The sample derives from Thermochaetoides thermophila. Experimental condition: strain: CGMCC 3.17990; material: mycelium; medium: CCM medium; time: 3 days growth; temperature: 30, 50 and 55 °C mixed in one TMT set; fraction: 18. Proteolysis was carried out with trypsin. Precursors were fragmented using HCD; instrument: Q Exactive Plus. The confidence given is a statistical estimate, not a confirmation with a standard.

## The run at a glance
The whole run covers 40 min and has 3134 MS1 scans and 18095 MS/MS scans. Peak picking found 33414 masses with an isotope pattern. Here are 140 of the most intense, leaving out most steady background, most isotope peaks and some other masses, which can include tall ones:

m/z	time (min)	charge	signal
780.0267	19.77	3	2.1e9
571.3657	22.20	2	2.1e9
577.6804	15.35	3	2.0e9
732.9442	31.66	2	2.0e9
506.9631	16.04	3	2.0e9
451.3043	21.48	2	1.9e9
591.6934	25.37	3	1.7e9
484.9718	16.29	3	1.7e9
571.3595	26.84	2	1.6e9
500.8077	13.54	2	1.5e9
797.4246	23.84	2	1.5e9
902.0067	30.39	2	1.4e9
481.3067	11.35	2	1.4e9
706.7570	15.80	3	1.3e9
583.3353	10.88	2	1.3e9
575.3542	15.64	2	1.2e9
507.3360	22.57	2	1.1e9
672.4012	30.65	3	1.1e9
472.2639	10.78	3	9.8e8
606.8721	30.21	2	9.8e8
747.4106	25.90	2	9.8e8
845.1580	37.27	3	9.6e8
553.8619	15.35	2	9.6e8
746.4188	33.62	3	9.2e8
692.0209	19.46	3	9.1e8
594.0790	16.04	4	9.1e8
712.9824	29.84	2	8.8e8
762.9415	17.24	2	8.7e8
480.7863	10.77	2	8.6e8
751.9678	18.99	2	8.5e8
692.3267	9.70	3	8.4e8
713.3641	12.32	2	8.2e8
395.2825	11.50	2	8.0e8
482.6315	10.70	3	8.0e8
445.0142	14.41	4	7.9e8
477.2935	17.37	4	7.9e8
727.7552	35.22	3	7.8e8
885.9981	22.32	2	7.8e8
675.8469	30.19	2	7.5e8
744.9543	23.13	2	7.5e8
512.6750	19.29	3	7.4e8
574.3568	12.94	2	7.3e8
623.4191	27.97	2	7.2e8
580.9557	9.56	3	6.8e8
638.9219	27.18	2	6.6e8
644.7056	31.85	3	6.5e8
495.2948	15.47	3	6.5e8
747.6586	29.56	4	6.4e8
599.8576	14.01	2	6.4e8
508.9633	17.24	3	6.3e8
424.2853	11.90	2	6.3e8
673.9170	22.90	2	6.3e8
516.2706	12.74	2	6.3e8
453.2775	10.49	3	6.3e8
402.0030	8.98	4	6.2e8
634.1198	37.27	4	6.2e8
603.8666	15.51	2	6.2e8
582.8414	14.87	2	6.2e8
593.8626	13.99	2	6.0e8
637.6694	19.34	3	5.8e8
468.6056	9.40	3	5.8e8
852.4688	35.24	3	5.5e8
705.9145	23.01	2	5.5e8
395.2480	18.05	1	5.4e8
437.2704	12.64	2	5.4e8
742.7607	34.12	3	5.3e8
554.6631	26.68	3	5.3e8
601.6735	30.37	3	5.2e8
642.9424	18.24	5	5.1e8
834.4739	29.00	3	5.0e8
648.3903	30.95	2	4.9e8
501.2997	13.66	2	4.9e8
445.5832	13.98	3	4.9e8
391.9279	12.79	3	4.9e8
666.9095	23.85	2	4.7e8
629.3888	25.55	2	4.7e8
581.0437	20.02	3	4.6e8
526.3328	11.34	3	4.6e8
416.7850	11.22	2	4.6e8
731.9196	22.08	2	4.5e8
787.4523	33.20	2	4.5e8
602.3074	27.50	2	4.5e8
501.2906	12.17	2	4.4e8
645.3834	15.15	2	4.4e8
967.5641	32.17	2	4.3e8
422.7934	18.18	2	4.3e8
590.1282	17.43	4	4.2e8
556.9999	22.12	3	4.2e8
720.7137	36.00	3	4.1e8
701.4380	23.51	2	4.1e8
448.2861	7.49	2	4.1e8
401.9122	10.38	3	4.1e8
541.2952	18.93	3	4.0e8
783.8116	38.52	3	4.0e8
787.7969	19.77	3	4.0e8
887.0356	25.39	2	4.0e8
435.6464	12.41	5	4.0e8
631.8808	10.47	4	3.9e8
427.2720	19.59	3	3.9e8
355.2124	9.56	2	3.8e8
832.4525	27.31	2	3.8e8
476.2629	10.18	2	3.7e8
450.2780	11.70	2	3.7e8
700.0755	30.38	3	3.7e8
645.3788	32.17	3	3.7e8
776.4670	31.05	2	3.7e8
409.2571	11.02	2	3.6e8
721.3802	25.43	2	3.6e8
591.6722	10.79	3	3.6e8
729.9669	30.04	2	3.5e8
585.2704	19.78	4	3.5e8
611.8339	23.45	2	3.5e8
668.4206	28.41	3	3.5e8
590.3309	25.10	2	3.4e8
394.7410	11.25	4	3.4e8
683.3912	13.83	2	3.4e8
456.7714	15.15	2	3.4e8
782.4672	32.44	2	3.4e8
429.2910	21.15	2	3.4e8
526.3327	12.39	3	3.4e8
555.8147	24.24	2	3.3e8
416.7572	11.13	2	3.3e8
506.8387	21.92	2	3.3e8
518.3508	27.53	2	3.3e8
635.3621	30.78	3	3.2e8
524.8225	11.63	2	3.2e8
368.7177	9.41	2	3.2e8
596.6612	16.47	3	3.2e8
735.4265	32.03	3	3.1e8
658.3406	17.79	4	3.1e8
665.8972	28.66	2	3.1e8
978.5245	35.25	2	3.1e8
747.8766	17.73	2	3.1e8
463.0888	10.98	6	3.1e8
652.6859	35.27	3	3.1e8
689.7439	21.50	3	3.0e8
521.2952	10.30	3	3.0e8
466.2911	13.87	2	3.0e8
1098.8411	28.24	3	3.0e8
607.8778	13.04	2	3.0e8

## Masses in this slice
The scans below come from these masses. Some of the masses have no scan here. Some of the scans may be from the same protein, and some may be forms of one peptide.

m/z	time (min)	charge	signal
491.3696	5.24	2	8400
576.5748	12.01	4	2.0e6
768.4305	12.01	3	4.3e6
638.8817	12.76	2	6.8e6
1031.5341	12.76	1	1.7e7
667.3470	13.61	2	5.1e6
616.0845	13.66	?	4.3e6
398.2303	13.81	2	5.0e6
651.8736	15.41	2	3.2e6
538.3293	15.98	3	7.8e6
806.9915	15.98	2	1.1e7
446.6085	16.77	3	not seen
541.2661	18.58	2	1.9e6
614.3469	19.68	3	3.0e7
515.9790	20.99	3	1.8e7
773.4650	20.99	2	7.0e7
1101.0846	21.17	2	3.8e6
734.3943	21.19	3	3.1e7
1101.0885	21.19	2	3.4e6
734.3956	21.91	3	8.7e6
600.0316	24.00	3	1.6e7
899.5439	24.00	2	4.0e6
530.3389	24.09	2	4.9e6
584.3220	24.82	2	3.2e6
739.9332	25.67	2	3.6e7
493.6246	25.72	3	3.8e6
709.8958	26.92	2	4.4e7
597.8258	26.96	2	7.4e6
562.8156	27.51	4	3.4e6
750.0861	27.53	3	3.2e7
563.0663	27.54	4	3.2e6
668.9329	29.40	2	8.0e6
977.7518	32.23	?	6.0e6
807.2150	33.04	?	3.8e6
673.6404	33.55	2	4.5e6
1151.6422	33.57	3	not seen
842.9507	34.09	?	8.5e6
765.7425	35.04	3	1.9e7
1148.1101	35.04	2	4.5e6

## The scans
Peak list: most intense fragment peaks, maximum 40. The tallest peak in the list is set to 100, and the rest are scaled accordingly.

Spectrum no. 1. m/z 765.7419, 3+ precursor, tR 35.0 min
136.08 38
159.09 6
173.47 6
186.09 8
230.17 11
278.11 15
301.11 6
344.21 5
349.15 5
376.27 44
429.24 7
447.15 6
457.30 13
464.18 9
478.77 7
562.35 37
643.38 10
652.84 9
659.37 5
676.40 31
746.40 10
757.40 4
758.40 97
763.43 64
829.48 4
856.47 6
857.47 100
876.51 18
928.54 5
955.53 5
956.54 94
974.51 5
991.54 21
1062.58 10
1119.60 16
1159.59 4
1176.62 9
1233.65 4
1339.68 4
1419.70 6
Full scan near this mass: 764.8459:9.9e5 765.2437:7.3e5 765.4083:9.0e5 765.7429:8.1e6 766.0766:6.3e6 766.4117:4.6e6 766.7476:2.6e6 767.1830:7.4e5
Peptide candidates: {"(+229.16)-NLWDVVYNADLSNWK(+229.16)": "very strong"}
Fragment matches: 136.08 immonium Y | 159.09 immonium W | 186.09 int(NA) | 230.17 whole tag | 278.11 int(YN) | 301.11 int(NAD) | 344.21 b1 | 349.15 int(YNA) | 376.27 y1 | 457.30 b2 | 464.18 int(YNAD) | 562.35 y2 | 643.38 b3 | 659.37 y3-NH3 | 676.40 y3 | 746.40 y4-NH3 | 758.40 b4 | 763.43 y4 | 829.48 a5 | 857.47 b5 | 876.51 y5 | 928.54 a6 | 956.54 b6 | 974.51 y6-NH3 | 991.54 y6 | 1062.58 y7 | 1119.60 b7 | 1159.59 y8-NH3 | 1176.62 y8 | 1233.65 b8 | 1339.68 y9 | 1419.70 b10

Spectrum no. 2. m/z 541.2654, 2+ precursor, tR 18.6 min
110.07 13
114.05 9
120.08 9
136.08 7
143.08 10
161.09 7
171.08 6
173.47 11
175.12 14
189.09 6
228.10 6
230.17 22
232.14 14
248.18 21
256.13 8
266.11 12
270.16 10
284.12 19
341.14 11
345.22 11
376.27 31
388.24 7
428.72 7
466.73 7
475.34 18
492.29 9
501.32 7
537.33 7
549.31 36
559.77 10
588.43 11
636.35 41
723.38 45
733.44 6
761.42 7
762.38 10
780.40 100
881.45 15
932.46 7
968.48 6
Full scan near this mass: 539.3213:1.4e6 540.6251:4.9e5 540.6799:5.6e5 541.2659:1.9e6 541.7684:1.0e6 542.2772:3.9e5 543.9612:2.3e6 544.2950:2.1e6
Peptide candidates: {"(+42.01)-ASTGSSGFLGR": "very strong"}
Fragment matches: 114.05 b1 | 120.08 immonium F | 161.09 int(ST-CO) | 171.08 int(ST-H2O) | 175.12 y1 | 189.09 int(ST) | 232.14 y2 | 284.12 b3-H2O | 341.14 b4-H2O | 345.22 y3 | 492.29 y4 | 549.31 y5 | 636.35 y6 | 723.38 y7 | 780.40 y8 | 881.45 y9 | 968.48 y10

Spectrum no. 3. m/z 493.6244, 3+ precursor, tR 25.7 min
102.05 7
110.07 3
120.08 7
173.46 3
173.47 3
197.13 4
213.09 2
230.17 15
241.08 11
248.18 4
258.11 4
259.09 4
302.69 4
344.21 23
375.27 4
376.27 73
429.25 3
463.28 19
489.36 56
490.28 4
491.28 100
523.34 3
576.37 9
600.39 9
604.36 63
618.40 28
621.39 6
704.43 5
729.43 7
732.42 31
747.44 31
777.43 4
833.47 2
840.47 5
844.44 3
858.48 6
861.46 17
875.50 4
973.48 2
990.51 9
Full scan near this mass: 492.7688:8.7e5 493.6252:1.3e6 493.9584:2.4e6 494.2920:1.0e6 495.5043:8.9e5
Peptide candidates: {"(+229.16)-NFLQEELK(+229.16)": "very strong"}
Fragment matches: 102.05 immonium E | 120.08 immonium F | 230.17 whole tag | 241.08 int(EE-H2O) | 258.11 int(QE) | 259.09 int(EE) | 344.21 b1 | 376.27 y1 | 429.25 y5-H2O²⁺ | 463.28 a2 | 489.36 y2 | 491.28 b2 | 576.37 a3 | 600.39 y3-H2O | 604.36 b3 | 618.40 y3 | 704.43 a4 | 729.43 y4-H2O | 732.42 b4 | 747.44 y4 | 833.47 a5 | 844.44 b5-NH3 | 858.48 y5-NH3 | 861.46 b5 | 875.50 y5 | 973.48 b6-NH3 | 990.51 b6

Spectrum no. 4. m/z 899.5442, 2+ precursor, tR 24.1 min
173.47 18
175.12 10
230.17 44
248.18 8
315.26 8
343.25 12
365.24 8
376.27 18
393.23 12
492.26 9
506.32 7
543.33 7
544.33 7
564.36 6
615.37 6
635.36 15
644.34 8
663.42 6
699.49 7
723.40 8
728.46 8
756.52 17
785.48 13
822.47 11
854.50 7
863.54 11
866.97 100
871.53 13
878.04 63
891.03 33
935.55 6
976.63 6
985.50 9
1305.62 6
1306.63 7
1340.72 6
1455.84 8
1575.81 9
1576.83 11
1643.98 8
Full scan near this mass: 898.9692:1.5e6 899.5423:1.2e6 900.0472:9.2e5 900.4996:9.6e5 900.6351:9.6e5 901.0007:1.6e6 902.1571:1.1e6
Peptide candidates: {"(+229.16)-IHNEVISIVTSK(+229.16)": "very strong"}
Fragment matches: 230.17 whole tag | 315.26 a1 | 343.25 b1 | 376.27 y1 | 564.36 y3 | 663.42 y4 | 723.40 b4 | 822.47 b5 | 863.54 y6 | 891.03 prec-NH3²⁺ | 935.55 b6 | 976.63 y7 | 1455.84 y11

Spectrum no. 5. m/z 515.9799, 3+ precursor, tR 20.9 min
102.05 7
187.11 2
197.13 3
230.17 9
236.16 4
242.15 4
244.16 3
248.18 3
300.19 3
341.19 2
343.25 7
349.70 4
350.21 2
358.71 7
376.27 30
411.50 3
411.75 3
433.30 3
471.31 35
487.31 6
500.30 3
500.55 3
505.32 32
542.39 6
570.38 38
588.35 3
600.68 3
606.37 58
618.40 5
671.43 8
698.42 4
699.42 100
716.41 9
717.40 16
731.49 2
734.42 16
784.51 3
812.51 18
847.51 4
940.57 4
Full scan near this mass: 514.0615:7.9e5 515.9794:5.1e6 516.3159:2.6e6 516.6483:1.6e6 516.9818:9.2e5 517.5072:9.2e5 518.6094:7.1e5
Peptide candidates: {"(+229.16)-LQVEIQTEK(+229.16)": "very strong"}
Fragment matches: 102.05 immonium E | 230.17 whole tag | 242.15 int(IQ) | 244.16 y2-H2O²⁺ | 343.25 b1 | 358.71 y4-H2O²⁺ | 376.27 y1 | 471.31 b2 | 487.31 y2-H2O | 505.32 y2 | 542.39 a3 | 570.38 b3 | 588.35 y3-H2O | 606.37 y3 | 699.42 b4 | 716.41 y4-H2O | 717.40 y4-NH3 | 734.42 y4 | 784.51 a5 | 812.51 b5 | 847.51 y5 | 940.57 b6

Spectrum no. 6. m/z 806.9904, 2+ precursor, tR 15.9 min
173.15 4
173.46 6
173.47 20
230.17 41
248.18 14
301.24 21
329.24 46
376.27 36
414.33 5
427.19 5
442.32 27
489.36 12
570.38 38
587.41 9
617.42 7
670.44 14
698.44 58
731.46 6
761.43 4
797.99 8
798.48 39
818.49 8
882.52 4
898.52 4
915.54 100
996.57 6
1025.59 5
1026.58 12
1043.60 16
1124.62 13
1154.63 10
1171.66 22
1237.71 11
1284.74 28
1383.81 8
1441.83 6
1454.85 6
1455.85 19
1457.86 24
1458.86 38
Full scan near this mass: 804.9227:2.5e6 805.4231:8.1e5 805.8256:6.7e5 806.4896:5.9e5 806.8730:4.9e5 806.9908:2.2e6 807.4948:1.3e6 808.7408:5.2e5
Peptide candidates: {"(+229.16)-VIQQPSNQIK(+229.16)": "very strong"}
Fragment matches: 230.17 whole tag | 301.24 a1 | 329.24 b1 | 376.27 y1 | 414.33 a2 | 427.19 int(QPSN) | 442.32 b2 | 489.36 y2 | 570.38 b3 | 617.42 y3 | 670.44 a4 | 698.44 b4 | 731.46 y4 | 797.99 prec-H2O²⁺ | 798.48 prec-NH3²⁺ | 818.49 y5 | 882.52 b6 | 898.52 y6-NH3 | 915.54 y6 | 996.57 b7 | 1025.59 y7-H2O | 1026.58 y7-NH3 | 1043.60 y7 | 1124.62 b8 | 1154.63 y8-NH3 | 1171.66 y8 | 1237.71 b9 | 1284.74 y9

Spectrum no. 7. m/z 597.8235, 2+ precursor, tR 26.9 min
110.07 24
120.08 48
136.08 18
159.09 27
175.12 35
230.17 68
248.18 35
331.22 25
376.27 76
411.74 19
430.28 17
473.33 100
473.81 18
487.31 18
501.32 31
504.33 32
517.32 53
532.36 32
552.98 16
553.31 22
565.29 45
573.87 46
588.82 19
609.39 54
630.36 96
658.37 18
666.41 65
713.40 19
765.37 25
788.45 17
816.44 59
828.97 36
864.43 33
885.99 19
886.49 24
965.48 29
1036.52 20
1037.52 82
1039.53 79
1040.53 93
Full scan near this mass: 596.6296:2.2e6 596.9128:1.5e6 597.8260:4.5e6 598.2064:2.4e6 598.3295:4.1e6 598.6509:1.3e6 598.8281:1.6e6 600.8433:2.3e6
Peptide candidates: {"(+229.16)-TVAEWFGR": "very strong"}
Fragment matches: 120.08 immonium F | 159.09 immonium W | 175.12 y1 | 230.17 whole tag | 331.22 b1 | 430.28 b2 | 473.33 a3 | 501.32 b3 | 565.29 y4 | 588.82 prec-H2O²⁺ | 630.36 b4 | 765.37 y6 | 788.45 a5 | 816.44 b5 | 864.43 y7

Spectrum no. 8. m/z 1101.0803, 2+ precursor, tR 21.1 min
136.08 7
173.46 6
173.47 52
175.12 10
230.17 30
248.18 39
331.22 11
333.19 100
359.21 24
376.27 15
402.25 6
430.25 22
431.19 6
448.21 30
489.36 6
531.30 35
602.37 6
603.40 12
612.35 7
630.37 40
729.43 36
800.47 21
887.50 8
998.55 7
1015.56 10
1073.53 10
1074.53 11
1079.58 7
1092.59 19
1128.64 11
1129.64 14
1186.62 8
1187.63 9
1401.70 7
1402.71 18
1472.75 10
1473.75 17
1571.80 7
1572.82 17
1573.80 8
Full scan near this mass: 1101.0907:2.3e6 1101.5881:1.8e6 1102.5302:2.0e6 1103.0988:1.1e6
Peptide candidates: {"(+229.16)-EATVVASQLGQGVQGVN(+0.98)GTR": "strong"}
Fragment matches: 175.12 y1 | 230.17 whole tag | 331.22 a1 | 333.19 y3 | 359.21 b1 | 402.25 a2 | 430.25 b2 | 431.19 y4-NH3 | 448.21 y4 | 531.30 b3 | 602.37 a4 | 612.35 b4-H2O | 630.37 b4 | 729.43 b5 | 800.47 b6 | 887.50 b7 | 1015.56 b8 | 1073.53 y11 | 1074.53 y11 iso1 | 1128.64 b9 | 1129.64 b9 iso1 | 1186.62 y12 | 1187.63 y12 iso1 | 1401.70 y14 | 1472.75 y15 | 1473.75 y15 iso1 | 1571.80 y16

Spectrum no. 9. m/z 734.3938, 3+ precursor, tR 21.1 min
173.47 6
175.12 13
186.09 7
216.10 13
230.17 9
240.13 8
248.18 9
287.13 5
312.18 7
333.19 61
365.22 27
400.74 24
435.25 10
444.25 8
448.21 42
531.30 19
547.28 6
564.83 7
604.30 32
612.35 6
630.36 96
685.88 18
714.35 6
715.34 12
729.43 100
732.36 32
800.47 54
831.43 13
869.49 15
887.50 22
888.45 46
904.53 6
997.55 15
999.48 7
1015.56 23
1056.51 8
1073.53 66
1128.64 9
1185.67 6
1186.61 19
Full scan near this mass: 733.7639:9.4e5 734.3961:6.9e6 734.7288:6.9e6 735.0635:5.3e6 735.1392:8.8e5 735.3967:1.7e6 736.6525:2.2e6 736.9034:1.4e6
Same neutral mass as scan 8, in a different charge state and at about the same time. The peaks in common include scan 8's b7, b8, b9, y1, y3, y4, y11 and y12.
Peptide candidates: {"(+229.16)-EATVVASQLGQGVQGVN(+0.98)GTR": "very strong"}
Fragment matches: 175.12 y1 | 186.09 int(GQ) | 216.10 y4-NH3²⁺ | 230.17 whole tag | 287.13 int(ASQ) | 333.19 y3 | 448.21 y4 | 531.30 b3 | 547.28 y5 | 604.30 y6 | 612.35 b4-H2O | 630.36 b4 | 714.35 y7-H2O | 715.34 y7-NH3 | 729.43 b5 | 732.36 y7 | 800.47 b6 | 831.43 y8 | 869.49 b7-H2O | 887.50 b7 | 888.45 y9 | 997.55 b8-H2O | 999.48 y10-NH3 | 1015.56 b8 | 1056.51 y11-NH3 | 1073.53 y11 | 1128.64 b9 | 1185.67 b10 | 1186.61 y12

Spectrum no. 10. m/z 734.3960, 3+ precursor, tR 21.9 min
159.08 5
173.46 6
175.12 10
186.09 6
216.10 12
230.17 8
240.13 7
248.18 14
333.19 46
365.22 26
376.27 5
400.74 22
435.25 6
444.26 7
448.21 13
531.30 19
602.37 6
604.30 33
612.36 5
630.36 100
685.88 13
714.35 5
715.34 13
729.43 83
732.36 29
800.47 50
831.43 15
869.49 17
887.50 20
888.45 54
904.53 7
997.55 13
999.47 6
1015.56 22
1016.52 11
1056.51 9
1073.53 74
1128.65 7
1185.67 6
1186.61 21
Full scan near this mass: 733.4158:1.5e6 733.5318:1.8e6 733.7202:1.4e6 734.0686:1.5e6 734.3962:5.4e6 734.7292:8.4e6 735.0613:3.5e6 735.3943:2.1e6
Same precursor as scan 9. The peaks in common include scan 9's y3, y4, y6, y7, y8, y9, y11 and y12.
Peptide candidates: {"(+229.16)-EATVVASQLGQGVQGVN(+0.98)GTR": "very strong"}
Fragment matches: 159.08 int(AS) | 175.12 y1 | 186.09 int(GQ) | 216.10 y4-NH3²⁺ | 230.17 whole tag | 333.19 y3 | 448.21 y4 | 531.30 b3 | 602.37 a4 | 604.30 y6 | 612.36 b4-H2O | 630.36 b4 | 714.35 y7-H2O | 715.34 y7-NH3 | 729.43 b5 | 732.36 y7 | 800.47 b6 | 831.43 y8 | 869.49 b7-H2O | 887.50 b7 | 888.45 y9 | 997.55 b8-H2O | 1015.56 b8 | 1016.52 y10 | 1056.51 y11-NH3 | 1073.53 y11 | 1128.65 b9 | 1185.67 b10 | 1186.61 y12

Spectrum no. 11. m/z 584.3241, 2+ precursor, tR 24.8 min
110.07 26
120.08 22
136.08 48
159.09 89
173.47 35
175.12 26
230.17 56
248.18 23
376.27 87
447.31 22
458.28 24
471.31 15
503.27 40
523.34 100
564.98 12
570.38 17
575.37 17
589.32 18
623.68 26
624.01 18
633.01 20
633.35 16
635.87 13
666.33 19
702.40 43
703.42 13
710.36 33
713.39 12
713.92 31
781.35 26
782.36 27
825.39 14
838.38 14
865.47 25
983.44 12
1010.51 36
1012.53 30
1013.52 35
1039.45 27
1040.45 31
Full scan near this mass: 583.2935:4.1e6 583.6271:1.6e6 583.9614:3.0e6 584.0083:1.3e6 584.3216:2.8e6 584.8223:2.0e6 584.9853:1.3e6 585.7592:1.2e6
Peptide candidates: {"(+229.16)-LDMLYQR": "very strong"}
Fragment matches: 136.08 immonium Y | 175.12 y1 | 230.17 whole tag | 458.28 b2 | 589.32 b3 | 702.40 b4 | 710.36 y5 | 825.39 y6 | 865.47 b5
Probable second peptide in the scan: (+229.16)-ASDYDGSGGWFK(+229.16), 3+, precursor 583.29. Ions: 376.27 y1 | 503.27 b3 | 523.34 y2 | 666.33 b4 | 781.35 b5 | 838.38 b6 | 1039.45 b9

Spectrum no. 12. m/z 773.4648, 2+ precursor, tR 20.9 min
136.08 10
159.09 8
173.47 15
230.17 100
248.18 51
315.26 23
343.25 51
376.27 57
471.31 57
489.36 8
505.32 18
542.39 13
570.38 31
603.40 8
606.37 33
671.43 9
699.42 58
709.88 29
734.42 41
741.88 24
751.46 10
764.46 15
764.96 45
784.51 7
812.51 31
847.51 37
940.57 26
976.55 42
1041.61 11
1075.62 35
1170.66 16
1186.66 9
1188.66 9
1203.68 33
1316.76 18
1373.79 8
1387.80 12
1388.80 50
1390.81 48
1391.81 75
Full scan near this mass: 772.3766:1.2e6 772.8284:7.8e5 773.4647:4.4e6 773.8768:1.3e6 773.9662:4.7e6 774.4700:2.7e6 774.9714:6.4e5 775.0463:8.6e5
Same neutral mass as scan 5, in a different charge state and at about the same time. Shared peaks include scan 5's b4, b5, b6, y1, y2, y3, y4 and y5.
Peptide candidates: {"(+229.16)-LQVEIQTEK(+229.16)": "very strong"}
Fragment matches: 230.17 whole tag | 315.26 a1 | 343.25 b1 | 376.27 y1 | 471.31 b2 | 505.32 y2 | 542.39 a3 | 570.38 b3 | 606.37 y3 | 671.43 a4 | 699.42 b4 | 734.42 y4 | 764.46 prec-H2O²⁺ | 764.96 prec-NH3²⁺ | 784.51 a5 | 812.51 b5 | 847.51 y5 | 940.57 b6 | 976.55 y6 | 1041.61 b7 | 1075.62 y7 | 1170.66 b8 | 1186.66 y8-NH3 | 1203.68 y8

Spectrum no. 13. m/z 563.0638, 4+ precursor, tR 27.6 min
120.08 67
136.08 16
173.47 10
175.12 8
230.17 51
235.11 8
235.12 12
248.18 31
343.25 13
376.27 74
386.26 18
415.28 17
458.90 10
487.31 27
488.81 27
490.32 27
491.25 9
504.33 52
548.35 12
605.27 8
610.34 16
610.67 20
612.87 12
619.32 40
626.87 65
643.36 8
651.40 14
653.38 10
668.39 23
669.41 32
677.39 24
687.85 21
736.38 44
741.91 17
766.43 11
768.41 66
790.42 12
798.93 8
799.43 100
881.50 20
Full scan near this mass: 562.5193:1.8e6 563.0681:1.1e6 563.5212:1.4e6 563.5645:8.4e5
Peptide candidates: {"(+229.16)-K(+229.16)LEFFETEDFQK(+229.16) isolated at M+1": "very strong"}
Fragment matches: 120.08 immonium F | 230.17 whole tag | 376.27 y1 | 415.28 b3²⁺ | 487.31 y2-NH3 | 488.81 b4²⁺ | 504.33 y2 | 626.87 b6²⁺ | 651.40 y3 | 668.39 b7-H2O²⁺ | 677.39 b7²⁺ | 741.91 b8²⁺ | 766.43 y4 | 790.42 b9-H2O²⁺ | 799.43 b9²⁺

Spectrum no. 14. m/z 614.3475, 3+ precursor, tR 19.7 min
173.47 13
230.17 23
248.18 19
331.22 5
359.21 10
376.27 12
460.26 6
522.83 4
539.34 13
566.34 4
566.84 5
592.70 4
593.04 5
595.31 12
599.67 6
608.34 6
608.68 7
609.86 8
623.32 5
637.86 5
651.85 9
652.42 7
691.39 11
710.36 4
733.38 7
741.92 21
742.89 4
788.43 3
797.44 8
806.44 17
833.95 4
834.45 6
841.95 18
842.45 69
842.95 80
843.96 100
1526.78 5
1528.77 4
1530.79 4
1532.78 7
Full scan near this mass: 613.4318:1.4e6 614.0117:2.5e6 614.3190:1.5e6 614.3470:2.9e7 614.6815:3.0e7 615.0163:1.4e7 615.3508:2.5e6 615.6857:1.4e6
Peptide candidates: {"(+229.16)-TEYSLSSGRSPAK(+229.16)": "weak"}
Fragment matches: 230.17 whole tag | 331.22 b1 | 376.27 y1 | 460.26 b2 | 566.34 y9²⁺ | 566.84 y9²⁺ iso1 | 608.34 prec-H2O³⁺ | 608.68 prec-NH3³⁺ | 609.86 y10²⁺ | 623.32 b3 | 691.39 y11²⁺ | 710.36 b4 | 733.38 b12²⁺

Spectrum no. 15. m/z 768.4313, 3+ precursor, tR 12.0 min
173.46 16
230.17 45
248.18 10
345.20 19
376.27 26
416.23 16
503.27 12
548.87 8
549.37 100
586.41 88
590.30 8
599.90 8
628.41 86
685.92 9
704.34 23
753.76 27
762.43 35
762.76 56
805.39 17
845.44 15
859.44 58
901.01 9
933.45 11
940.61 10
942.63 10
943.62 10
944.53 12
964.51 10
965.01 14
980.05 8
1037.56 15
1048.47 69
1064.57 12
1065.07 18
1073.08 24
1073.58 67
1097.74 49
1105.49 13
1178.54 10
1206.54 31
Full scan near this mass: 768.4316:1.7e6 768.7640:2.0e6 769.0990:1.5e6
Peptide candidates: {"(+229.16)-DASSNTQDGTPGK(+229.16)PIK(+229.16)": "very strong"}
Fragment matches: 230.17 whole tag | 345.20 b1 | 376.27 y1 | 416.23 b2 | 503.27 b3 | 549.37 y6²⁺ | 586.41 y3 | 590.30 b4 | 599.90 y7²⁺ | 628.41 y8²⁺ | 685.92 y9²⁺ | 704.34 b5 | 762.43 prec-H2O³⁺ | 762.76 prec-NH3³⁺ | 805.39 b6 | 859.44 b13²⁺ | 901.01 y13²⁺ | 933.45 b7 | 944.53 y14²⁺ | 964.51 b15²⁺ | 965.01 b15²⁺ iso1 | 980.05 y15²⁺ | 1048.47 b8 | 1097.74 y6 | 1105.49 b9 | 1178.54 a10 | 1206.54 b10

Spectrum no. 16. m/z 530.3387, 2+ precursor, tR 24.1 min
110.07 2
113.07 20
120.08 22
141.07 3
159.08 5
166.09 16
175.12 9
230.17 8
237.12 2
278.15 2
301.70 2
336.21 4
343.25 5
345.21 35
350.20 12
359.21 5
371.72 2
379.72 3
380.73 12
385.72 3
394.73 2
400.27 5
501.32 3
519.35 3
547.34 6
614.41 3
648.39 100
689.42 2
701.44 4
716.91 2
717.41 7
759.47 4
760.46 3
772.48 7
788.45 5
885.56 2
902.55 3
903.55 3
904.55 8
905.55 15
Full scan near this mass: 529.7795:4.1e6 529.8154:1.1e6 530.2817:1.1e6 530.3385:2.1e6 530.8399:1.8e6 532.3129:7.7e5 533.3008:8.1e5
Peptide candidates: {"(+229.16)-ISAISLAR": "moderate"}
Fragment matches: 175.12 y1 | 230.17 whole tag | 343.25 b1 | 501.32 b3 | 614.41 b4 | 701.44 b5 | 885.56 b7

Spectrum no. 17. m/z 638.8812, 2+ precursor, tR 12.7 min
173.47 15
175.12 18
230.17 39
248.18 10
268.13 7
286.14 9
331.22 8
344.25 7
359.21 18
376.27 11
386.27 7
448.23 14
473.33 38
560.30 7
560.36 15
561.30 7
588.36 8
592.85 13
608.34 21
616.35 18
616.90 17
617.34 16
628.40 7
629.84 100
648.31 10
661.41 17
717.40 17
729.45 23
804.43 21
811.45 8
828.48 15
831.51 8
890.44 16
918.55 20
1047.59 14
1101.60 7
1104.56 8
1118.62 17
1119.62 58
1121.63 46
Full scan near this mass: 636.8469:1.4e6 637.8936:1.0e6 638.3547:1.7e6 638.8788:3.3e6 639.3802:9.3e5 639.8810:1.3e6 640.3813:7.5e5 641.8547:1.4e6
Peptide candidates: {"(+229.16)-ESGLTSPK(+229.16)": "very strong"}
Fragment matches: 230.17 whole tag | 268.13 int(TSP-H2O) | 286.14 int(TSP) | 331.22 a1 | 359.21 b1 | 376.27 y1 | 473.33 y2 | 560.36 y3 | 588.36 a4 | 616.35 b4 | 661.41 y4 | 717.40 b5 | 804.43 b6 | 831.51 y6 | 918.55 y7
Probable second peptide in the scan: (+229.16)-RLEAELC(+57.02)R, 2+, precursor 638.35. Ions: 175.12 y1 | 448.23 y3 | 628.40 b3 | 648.31 y5 | 828.48 b5 | 890.44 y7

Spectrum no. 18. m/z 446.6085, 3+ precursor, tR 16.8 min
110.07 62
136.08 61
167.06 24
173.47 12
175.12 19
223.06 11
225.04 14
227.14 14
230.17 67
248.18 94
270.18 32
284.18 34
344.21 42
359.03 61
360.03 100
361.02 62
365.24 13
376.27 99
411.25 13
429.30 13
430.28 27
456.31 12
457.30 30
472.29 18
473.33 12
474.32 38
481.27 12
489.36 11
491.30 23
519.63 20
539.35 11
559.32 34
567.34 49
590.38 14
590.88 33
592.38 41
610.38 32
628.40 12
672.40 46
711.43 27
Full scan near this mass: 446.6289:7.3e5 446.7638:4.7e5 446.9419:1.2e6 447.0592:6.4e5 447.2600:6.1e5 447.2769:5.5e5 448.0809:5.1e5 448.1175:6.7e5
Peptide candidates: {"(+229.16)-VTHVLSPLSR": "moderate"}
Fragment matches: 110.07 immonium H | 175.12 y1 | 230.17 whole tag | 284.18 b3²⁺ | 430.28 b2 | 472.29 y4 | 539.35 a3 | 559.32 y5 | 567.34 b3 | 672.40 y6

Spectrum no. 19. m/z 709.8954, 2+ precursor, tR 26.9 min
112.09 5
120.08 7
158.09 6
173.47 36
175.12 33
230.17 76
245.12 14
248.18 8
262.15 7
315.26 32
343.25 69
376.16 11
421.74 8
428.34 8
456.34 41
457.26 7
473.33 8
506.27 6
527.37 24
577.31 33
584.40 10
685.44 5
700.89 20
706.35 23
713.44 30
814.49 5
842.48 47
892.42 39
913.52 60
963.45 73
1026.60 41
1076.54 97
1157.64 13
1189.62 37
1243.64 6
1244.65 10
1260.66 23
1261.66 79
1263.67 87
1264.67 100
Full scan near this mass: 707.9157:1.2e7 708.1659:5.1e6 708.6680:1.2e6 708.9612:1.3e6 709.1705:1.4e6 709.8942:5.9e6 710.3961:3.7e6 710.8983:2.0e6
Peptide candidates: {"(+229.16)-LLAGEEALMSR": "very strong"}
Fragment matches: 112.09 immonium R-NH3 | 158.09 y1-NH3 | 175.12 y1 | 230.17 whole tag | 245.12 y2-NH3 | 262.15 y2 | 315.26 a1 | 343.25 b1 | 376.16 y3-NH3 | 428.34 a2 | 456.34 b2 | 506.27 y4 | 527.37 b3 | 577.31 y5 | 584.40 b4 | 685.44 a5 | 700.89 prec-H2O²⁺ | 706.35 y6 | 713.44 b5 | 814.49 a6 | 842.48 b6 | 892.42 y8 | 913.52 b7 | 963.45 y9 | 1026.60 b8 | 1076.54 y10 | 1157.64 b9

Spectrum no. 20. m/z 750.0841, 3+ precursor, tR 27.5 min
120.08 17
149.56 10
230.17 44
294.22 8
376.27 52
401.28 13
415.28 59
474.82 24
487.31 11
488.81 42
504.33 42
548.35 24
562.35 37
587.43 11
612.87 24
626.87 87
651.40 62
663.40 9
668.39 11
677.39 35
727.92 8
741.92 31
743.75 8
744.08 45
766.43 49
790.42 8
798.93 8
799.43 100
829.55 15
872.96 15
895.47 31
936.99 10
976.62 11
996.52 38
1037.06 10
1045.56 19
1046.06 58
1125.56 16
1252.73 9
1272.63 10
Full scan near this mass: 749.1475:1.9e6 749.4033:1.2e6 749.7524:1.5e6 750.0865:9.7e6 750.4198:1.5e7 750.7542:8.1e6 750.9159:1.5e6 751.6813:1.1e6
Peptide candidates: {"(+229.16)-K(+229.16)LEFFETEDFQK(+229.16)": "very strong"}
Fragment matches: 120.08 immonium F | 230.17 whole tag | 294.22 b1²⁺ | 376.27 y1 | 415.28 b3²⁺ | 487.31 y2-NH3 | 488.81 b4²⁺ | 504.33 y2 | 562.35 b5²⁺ | 587.43 b1 | 626.87 b6²⁺ | 651.40 y3 | 668.39 b7-H2O²⁺ | 677.39 b7²⁺ | 741.92 b8²⁺ | 744.08 prec-H2O³⁺ | 766.43 y4 | 790.42 b9-H2O²⁺ | 799.43 b9²⁺ | 829.55 b3 | 872.96 b10²⁺ | 895.47 y5 | 936.99 b11²⁺ | 976.62 b4 | 996.52 y6 | 1125.56 y7 | 1252.73 b6 | 1272.63 y8

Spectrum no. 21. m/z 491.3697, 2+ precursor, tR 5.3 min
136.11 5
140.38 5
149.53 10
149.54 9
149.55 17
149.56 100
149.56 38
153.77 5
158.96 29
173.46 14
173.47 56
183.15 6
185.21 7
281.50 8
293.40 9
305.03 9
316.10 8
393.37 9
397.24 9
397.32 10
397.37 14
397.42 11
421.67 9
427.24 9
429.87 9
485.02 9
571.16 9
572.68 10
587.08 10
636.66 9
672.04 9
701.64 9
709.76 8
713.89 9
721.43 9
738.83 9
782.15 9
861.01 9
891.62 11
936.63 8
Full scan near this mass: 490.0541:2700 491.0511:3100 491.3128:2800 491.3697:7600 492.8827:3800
Peptide candidates: unidentified

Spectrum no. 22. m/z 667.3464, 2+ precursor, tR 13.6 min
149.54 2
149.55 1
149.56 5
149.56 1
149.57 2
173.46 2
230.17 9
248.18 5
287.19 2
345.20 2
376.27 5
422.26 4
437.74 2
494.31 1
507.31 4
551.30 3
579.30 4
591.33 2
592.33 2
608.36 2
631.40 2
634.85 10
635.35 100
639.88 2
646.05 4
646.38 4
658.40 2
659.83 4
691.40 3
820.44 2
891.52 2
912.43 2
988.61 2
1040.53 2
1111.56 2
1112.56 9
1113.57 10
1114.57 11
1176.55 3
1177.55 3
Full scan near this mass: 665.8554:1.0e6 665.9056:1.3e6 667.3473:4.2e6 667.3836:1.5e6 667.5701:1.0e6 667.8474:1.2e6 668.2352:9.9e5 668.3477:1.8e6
Peptide candidates: {"(+229.16)-GYEM(+15.99)TMK(+229.16)": "strong"}
Fragment matches: 230.17 whole tag | 287.19 b1 | 376.27 y1 | 422.26 a2 | 507.31 y2 | 551.30 a3 | 579.30 b3 | 591.33 y3-NH3 | 608.36 y3 | 635.35 prec-CH4SO²⁺ | 691.40 y4-CH4SO | 820.44 y5-CH4SO

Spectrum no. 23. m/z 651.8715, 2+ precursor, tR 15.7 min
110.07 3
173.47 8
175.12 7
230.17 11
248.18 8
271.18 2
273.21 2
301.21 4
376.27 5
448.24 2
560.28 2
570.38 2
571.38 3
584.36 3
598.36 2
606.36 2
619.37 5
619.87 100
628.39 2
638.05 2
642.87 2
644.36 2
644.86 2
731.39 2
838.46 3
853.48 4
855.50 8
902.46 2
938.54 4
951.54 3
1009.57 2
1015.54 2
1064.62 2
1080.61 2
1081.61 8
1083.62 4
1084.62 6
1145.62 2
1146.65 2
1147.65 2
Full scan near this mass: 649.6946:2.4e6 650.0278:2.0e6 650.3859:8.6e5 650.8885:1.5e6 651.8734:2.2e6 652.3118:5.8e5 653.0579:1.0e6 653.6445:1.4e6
Peptide candidates: {"(+229.16)-AM(+15.99)PNTAALIR": "strong"}
Fragment matches: 175.12 y1 | 230.17 whole tag | 271.18 y2-NH3 | 273.21 a1 | 301.21 b1 | 448.24 b2 | 619.87 prec-CH4SO²⁺ | 642.87 prec-H2O²⁺ | 838.46 b7-CH4SO | 855.50 y8 | 902.46 b7 | 938.54 y9-CH4SO | 951.54 b8-CH4SO | 1015.54 b8

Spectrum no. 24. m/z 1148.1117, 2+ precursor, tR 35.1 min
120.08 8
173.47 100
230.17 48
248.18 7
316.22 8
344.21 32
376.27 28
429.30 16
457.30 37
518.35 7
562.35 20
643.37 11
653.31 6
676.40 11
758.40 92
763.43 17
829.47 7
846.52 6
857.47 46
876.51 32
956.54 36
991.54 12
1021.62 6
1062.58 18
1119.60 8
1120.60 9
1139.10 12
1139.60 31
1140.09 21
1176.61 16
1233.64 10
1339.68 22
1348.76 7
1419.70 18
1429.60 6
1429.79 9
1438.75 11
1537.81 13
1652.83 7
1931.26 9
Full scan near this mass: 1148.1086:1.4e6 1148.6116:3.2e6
Same neutral mass as scan 1, at another charge and at about the same time. Recurring here: that scan's y2, y3, y4, y5, y6, y7, y8 and y9.
Peptide candidates: {"(+229.16)-NLWDVVYNADLSNWK(+229.16)": "very strong"}
Fragment matches: 230.17 whole tag | 316.22 a1 | 344.21 b1 | 376.27 y1 | 429.30 a2 | 457.30 b2 | 562.35 y2 | 643.37 b3 | 676.40 y3 | 758.40 b4 | 763.43 y4 | 829.47 a5 | 857.47 b5 | 876.51 y5 | 956.54 b6 | 991.54 y6 | 1062.58 y7 | 1119.60 b7 | 1120.60 b7 iso1 | 1139.10 prec-H2O²⁺ | 1139.60 prec-NH3²⁺ | 1176.61 y8 | 1233.64 b8 | 1339.68 y9 | 1419.70 b10 | 1438.75 y10 | 1537.81 y11 | 1652.83 y12

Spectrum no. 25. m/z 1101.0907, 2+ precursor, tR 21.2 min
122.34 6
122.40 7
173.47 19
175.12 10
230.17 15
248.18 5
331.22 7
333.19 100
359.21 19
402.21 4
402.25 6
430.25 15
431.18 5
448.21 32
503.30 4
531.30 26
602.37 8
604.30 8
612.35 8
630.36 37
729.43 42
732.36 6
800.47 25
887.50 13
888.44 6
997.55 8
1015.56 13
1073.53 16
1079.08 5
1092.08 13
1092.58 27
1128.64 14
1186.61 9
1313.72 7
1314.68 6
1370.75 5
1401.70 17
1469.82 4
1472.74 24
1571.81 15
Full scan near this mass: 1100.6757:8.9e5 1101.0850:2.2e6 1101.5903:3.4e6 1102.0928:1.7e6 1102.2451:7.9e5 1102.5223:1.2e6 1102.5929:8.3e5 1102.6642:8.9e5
The same neutral mass as scan 10, in a different charge state. Recurring here: scan 10's b9, y1, y3, y4, y6, y7, y11 and y12.
Peptide candidates: {"(+229.16)-EATVVASQLGQGVQGVN(+0.98)GTR": "very strong"}
Fragment matches: 175.12 y1 | 230.17 whole tag | 331.22 a1 | 333.19 y3 | 359.21 b1 | 402.25 a2 | 430.25 b2 | 431.18 y4-NH3 | 448.21 y4 | 503.30 a3 | 531.30 b3 | 602.37 a4 | 604.30 y6 | 612.35 b4-H2O | 630.36 b4 | 729.43 b5 | 732.36 y7 | 800.47 b6 | 887.50 b7 | 997.55 b8-H2O | 1015.56 b8 | 1073.53 y11 | 1092.08 prec-H2O²⁺ | 1092.58 prec-NH3²⁺ | 1128.64 b9 | 1186.61 y12 | 1313.72 b11 | 1314.68 y13 | 1370.75 b12 | 1401.70 y14 | 1469.82 b13 | 1472.74 y15 | 1571.81 y16

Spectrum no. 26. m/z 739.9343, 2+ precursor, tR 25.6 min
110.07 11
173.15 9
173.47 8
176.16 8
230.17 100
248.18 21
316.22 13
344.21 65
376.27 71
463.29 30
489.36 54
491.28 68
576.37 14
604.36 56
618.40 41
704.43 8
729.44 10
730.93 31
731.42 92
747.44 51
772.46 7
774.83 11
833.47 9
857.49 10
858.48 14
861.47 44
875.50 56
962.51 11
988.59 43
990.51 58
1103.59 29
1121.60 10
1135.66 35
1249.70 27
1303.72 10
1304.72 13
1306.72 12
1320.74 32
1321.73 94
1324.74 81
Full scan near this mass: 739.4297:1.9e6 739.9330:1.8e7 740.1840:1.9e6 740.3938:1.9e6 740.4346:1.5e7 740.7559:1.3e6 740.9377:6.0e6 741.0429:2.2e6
Same neutral mass as scan 3, at another charge and at about the same time. The peaks in common include that scan's b3, b5, b6, y1, y2, y3, y4 and y5.
Peptide candidates: {"(+229.16)-NFLQEELK(+229.16)": "very strong"}
Fragment matches: 230.17 whole tag | 316.22 a1 | 344.21 b1 | 376.27 y1 | 463.29 a2 | 489.36 y2 | 491.28 b2 | 576.37 a3 | 604.36 b3 | 618.40 y3 | 729.44 y4-H2O | 730.93 prec-H2O²⁺ | 731.42 prec-NH3²⁺ | 747.44 y4 | 833.47 a5 | 857.49 y5-H2O | 858.48 y5-NH3 | 861.47 b5 | 875.50 y5 | 962.51 a6 | 988.59 y6 | 990.51 b6 | 1103.59 b7 | 1135.66 y7

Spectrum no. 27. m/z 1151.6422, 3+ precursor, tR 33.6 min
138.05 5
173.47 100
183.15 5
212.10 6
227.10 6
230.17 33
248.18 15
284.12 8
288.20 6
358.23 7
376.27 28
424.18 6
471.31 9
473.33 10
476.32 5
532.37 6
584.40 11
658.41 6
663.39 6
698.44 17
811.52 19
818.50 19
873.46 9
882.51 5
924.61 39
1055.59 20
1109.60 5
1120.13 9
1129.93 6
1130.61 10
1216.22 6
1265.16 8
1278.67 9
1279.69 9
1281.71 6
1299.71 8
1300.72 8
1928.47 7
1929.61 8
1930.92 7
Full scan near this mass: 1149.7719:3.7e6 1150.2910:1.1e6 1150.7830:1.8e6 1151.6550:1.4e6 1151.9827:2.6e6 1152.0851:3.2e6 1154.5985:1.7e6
Peptide candidates: {"(+229.16)-QIINILPEGSAILNPELQPFC(+57.02)LGGDRK(+229.16) isolated at M+2": "strong", "(+229.16)-QIINILPEGSAILN(+0.98)PELQPFC(+57.02)LGGDRK(+229.16) isolated at M+1": "very weak"}
The 1 Da shift has two readings: isotope or deamidation.
Fragment matches (first sequence): 230.17 whole tag | 284.12 int(PEG) | 358.23 b1 | 376.27 y1 | 471.31 b2 | 532.37 y2 | 584.40 b3 | 698.44 b4 | 811.52 b5 | 873.46 y13²⁺ | 924.61 b6 | 1278.67 y9

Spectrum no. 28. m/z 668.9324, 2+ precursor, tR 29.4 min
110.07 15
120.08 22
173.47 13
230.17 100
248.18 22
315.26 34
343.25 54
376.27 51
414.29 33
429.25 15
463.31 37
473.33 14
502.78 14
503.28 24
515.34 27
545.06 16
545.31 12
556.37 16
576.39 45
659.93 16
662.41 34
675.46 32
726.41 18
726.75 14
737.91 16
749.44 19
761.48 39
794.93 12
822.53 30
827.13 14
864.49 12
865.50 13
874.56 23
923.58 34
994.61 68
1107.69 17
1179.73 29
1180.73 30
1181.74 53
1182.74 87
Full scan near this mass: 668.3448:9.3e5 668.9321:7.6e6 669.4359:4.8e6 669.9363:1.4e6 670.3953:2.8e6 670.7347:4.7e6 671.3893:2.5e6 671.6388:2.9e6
Peptide candidates: {"(+229.16)-IATFVLSK(+229.16)": "very strong"}
Fragment matches: 120.08 immonium F | 230.17 whole tag | 315.26 a1 | 343.25 b1 | 376.27 y1 | 414.29 b2 | 463.31 y2 | 515.34 b3 | 576.39 y3 | 659.93 prec-H2O²⁺ | 662.41 b4 | 675.46 y4 | 761.48 b5 | 822.53 y5 | 874.56 b6 | 923.58 y6 | 994.61 y7

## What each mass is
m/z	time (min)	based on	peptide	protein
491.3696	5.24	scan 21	no label	-
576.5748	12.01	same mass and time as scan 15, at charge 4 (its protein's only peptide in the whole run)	(+229.16)-DASSNTQDGTPGK(+229.16)PIK(+229.16)	Protein transport protein sec16 (G0SGV0) (rests on one peptide)
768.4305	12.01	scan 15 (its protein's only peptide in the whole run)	(+229.16)-DASSNTQDGTPGK(+229.16)PIK(+229.16)	Protein transport protein sec16 (G0SGV0) (rests on one peptide)
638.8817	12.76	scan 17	(+229.16)-ESGLTSPK(+229.16)	Protein transport protein SEC31 (G0RZE3)
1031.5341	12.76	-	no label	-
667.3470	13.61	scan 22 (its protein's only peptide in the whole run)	(+229.16)-GYEM(+15.99)TMK(+229.16)	Metalloprotease MEP1-like protein (G0SEK4) (rests on one peptide)
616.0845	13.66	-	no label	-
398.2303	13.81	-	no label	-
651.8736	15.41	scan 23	(+229.16)-AM(+15.99)PNTAALIR	Pyrroline-5-carboxylate reductase (G0SHE9)
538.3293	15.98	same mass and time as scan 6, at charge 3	(+229.16)-VIQQPSNQIK(+229.16)	Ribosome maturation protein SDO1 (G0S6J6)
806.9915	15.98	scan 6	(+229.16)-VIQQPSNQIK(+229.16)	Ribosome maturation protein SDO1 (G0S6J6)
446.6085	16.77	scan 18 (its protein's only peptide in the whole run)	(+229.16)-VTHVLSPLSR (uncertain)	Mitochondrial inner membrane protease subunit 2 (G0S598), if the peptide is right (rests on one peptide)
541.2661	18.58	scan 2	(+42.01)-ASTGSSGFLGR	AP-2 complex subunit alpha (G0RY58)
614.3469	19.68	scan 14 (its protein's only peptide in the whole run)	(+229.16)-TEYSLSSGRSPAK(+229.16) (only a guess)	Uncharacterized protein (G0SHQ6), if the peptide is right (rests on one peptide)
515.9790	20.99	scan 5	(+229.16)-LQVEIQTEK(+229.16)	Protein transport protein SEC31 (G0RZE3)
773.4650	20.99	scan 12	(+229.16)-LQVEIQTEK(+229.16)	Protein transport protein SEC31 (G0RZE3)
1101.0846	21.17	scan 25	(+229.16)-EATVVASQLGQGVQGVN(+0.98)GTR	Pyrroline-5-carboxylate reductase (G0SHE9)
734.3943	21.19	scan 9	(+229.16)-EATVVASQLGQGVQGVN(+0.98)GTR	Pyrroline-5-carboxylate reductase (G0SHE9)
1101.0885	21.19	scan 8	(+229.16)-EATVVASQLGQGVQGVN(+0.98)GTR	Pyrroline-5-carboxylate reductase (G0SHE9)
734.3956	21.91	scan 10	(+229.16)-EATVVASQLGQGVQGVN(+0.98)GTR	Pyrroline-5-carboxylate reductase (G0SHE9)
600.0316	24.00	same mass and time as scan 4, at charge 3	(+229.16)-IHNEVISIVTSK(+229.16)	Ribosome maturation protein SDO1 (G0S6J6)
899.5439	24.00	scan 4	(+229.16)-IHNEVISIVTSK(+229.16)	Ribosome maturation protein SDO1 (G0S6J6)
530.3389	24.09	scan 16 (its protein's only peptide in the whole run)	(+229.16)-ISAISLAR (uncertain)	Uncharacterized protein (G0S9T4), if the peptide is right (rests on one peptide)
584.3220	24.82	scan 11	(+229.16)-LDMLYQR	E3 ubiquitin-protein ligase PEP5 (G0S204)
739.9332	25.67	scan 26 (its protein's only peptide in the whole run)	(+229.16)-NFLQEELK(+229.16)	POM152 (rests on one peptide)
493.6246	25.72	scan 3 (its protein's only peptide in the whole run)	(+229.16)-NFLQEELK(+229.16)	POM152 (rests on one peptide)
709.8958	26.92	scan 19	(+229.16)-LLAGEEALMSR	Protein transport protein SEC31 (G0RZE3)
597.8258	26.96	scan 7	(+229.16)-TVAEWFGR	E3 ubiquitin-protein ligase PEP5 (G0S204)
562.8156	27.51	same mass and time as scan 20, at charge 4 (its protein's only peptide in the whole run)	(+229.16)-K(+229.16)LEFFETEDFQK(+229.16)	Long-chain-alcohol oxidase (G0S2U9) (rests on one peptide)
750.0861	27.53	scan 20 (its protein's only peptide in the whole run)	(+229.16)-K(+229.16)LEFFETEDFQK(+229.16)	Long-chain-alcohol oxidase (G0S2U9) (rests on one peptide)
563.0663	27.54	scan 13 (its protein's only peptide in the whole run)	(+229.16)-K(+229.16)LEFFETEDFQK(+229.16) isolated at M+1	Long-chain-alcohol oxidase (G0S2U9) (rests on one peptide)
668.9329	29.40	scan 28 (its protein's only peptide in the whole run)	(+229.16)-IATFVLSK(+229.16)	SPX domain-containing protein (G0RY04) (rests on one peptide)
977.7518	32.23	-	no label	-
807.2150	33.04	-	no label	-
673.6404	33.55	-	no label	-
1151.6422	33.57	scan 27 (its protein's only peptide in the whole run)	(+229.16)-QIINILPEGSAILNPELQPFC(+57.02)LGGDRK(+229.16) isolated at M+2	POM152 (rests on one peptide)
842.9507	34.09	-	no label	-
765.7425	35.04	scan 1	(+229.16)-NLWDVVYNADLSNWK(+229.16)	Protein transport protein SEC31 (G0RZE3)
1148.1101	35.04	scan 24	(+229.16)-NLWDVVYNADLSNWK(+229.16)	Protein transport protein SEC31 (G0RZE3)

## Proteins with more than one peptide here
- Scans 1, 5, 12, 17, 19 and 24: 4 peptides of Protein transport protein SEC31 (CTHT_0002660, G0RZE3, Chaetomium thermophilum). These scans cover residues 105-115, 477-484, 616-630 and 1205-1213 of its 1235 residues.
- Scans 3, 26 and 27: 2 peptides of Nucleoporin POM152 (POM152, G0SB44, Chaetomium thermophilum). These scans cover residues 189-215 and 746-753 of its 1270 residues.
- Scans 4 and 6: 2 peptides of Ribosome maturation protein SDO1 (CTHT_0026450, G0S6J6, Chaetomium thermophilum). These scans cover residues 2-11 and 108-119 of its 350 residues.
- Scans 7 and 11: 2 peptides of E3 ubiquitin-protein ligase PEP5 (CTHT_0015500, G0S204, Chaetomium thermophilum). These scans cover residues 358-364 and 983-990 of its 999 residues.
- Scans 8, 9, 10, 23 and 25: 2 peptides of Pyrroline-5-carboxylate reductase (CTHT_0069780, G0SHE9, Chaetomium thermophilum). These scans cover residues 167-176 and 307-326 of its 333 residues.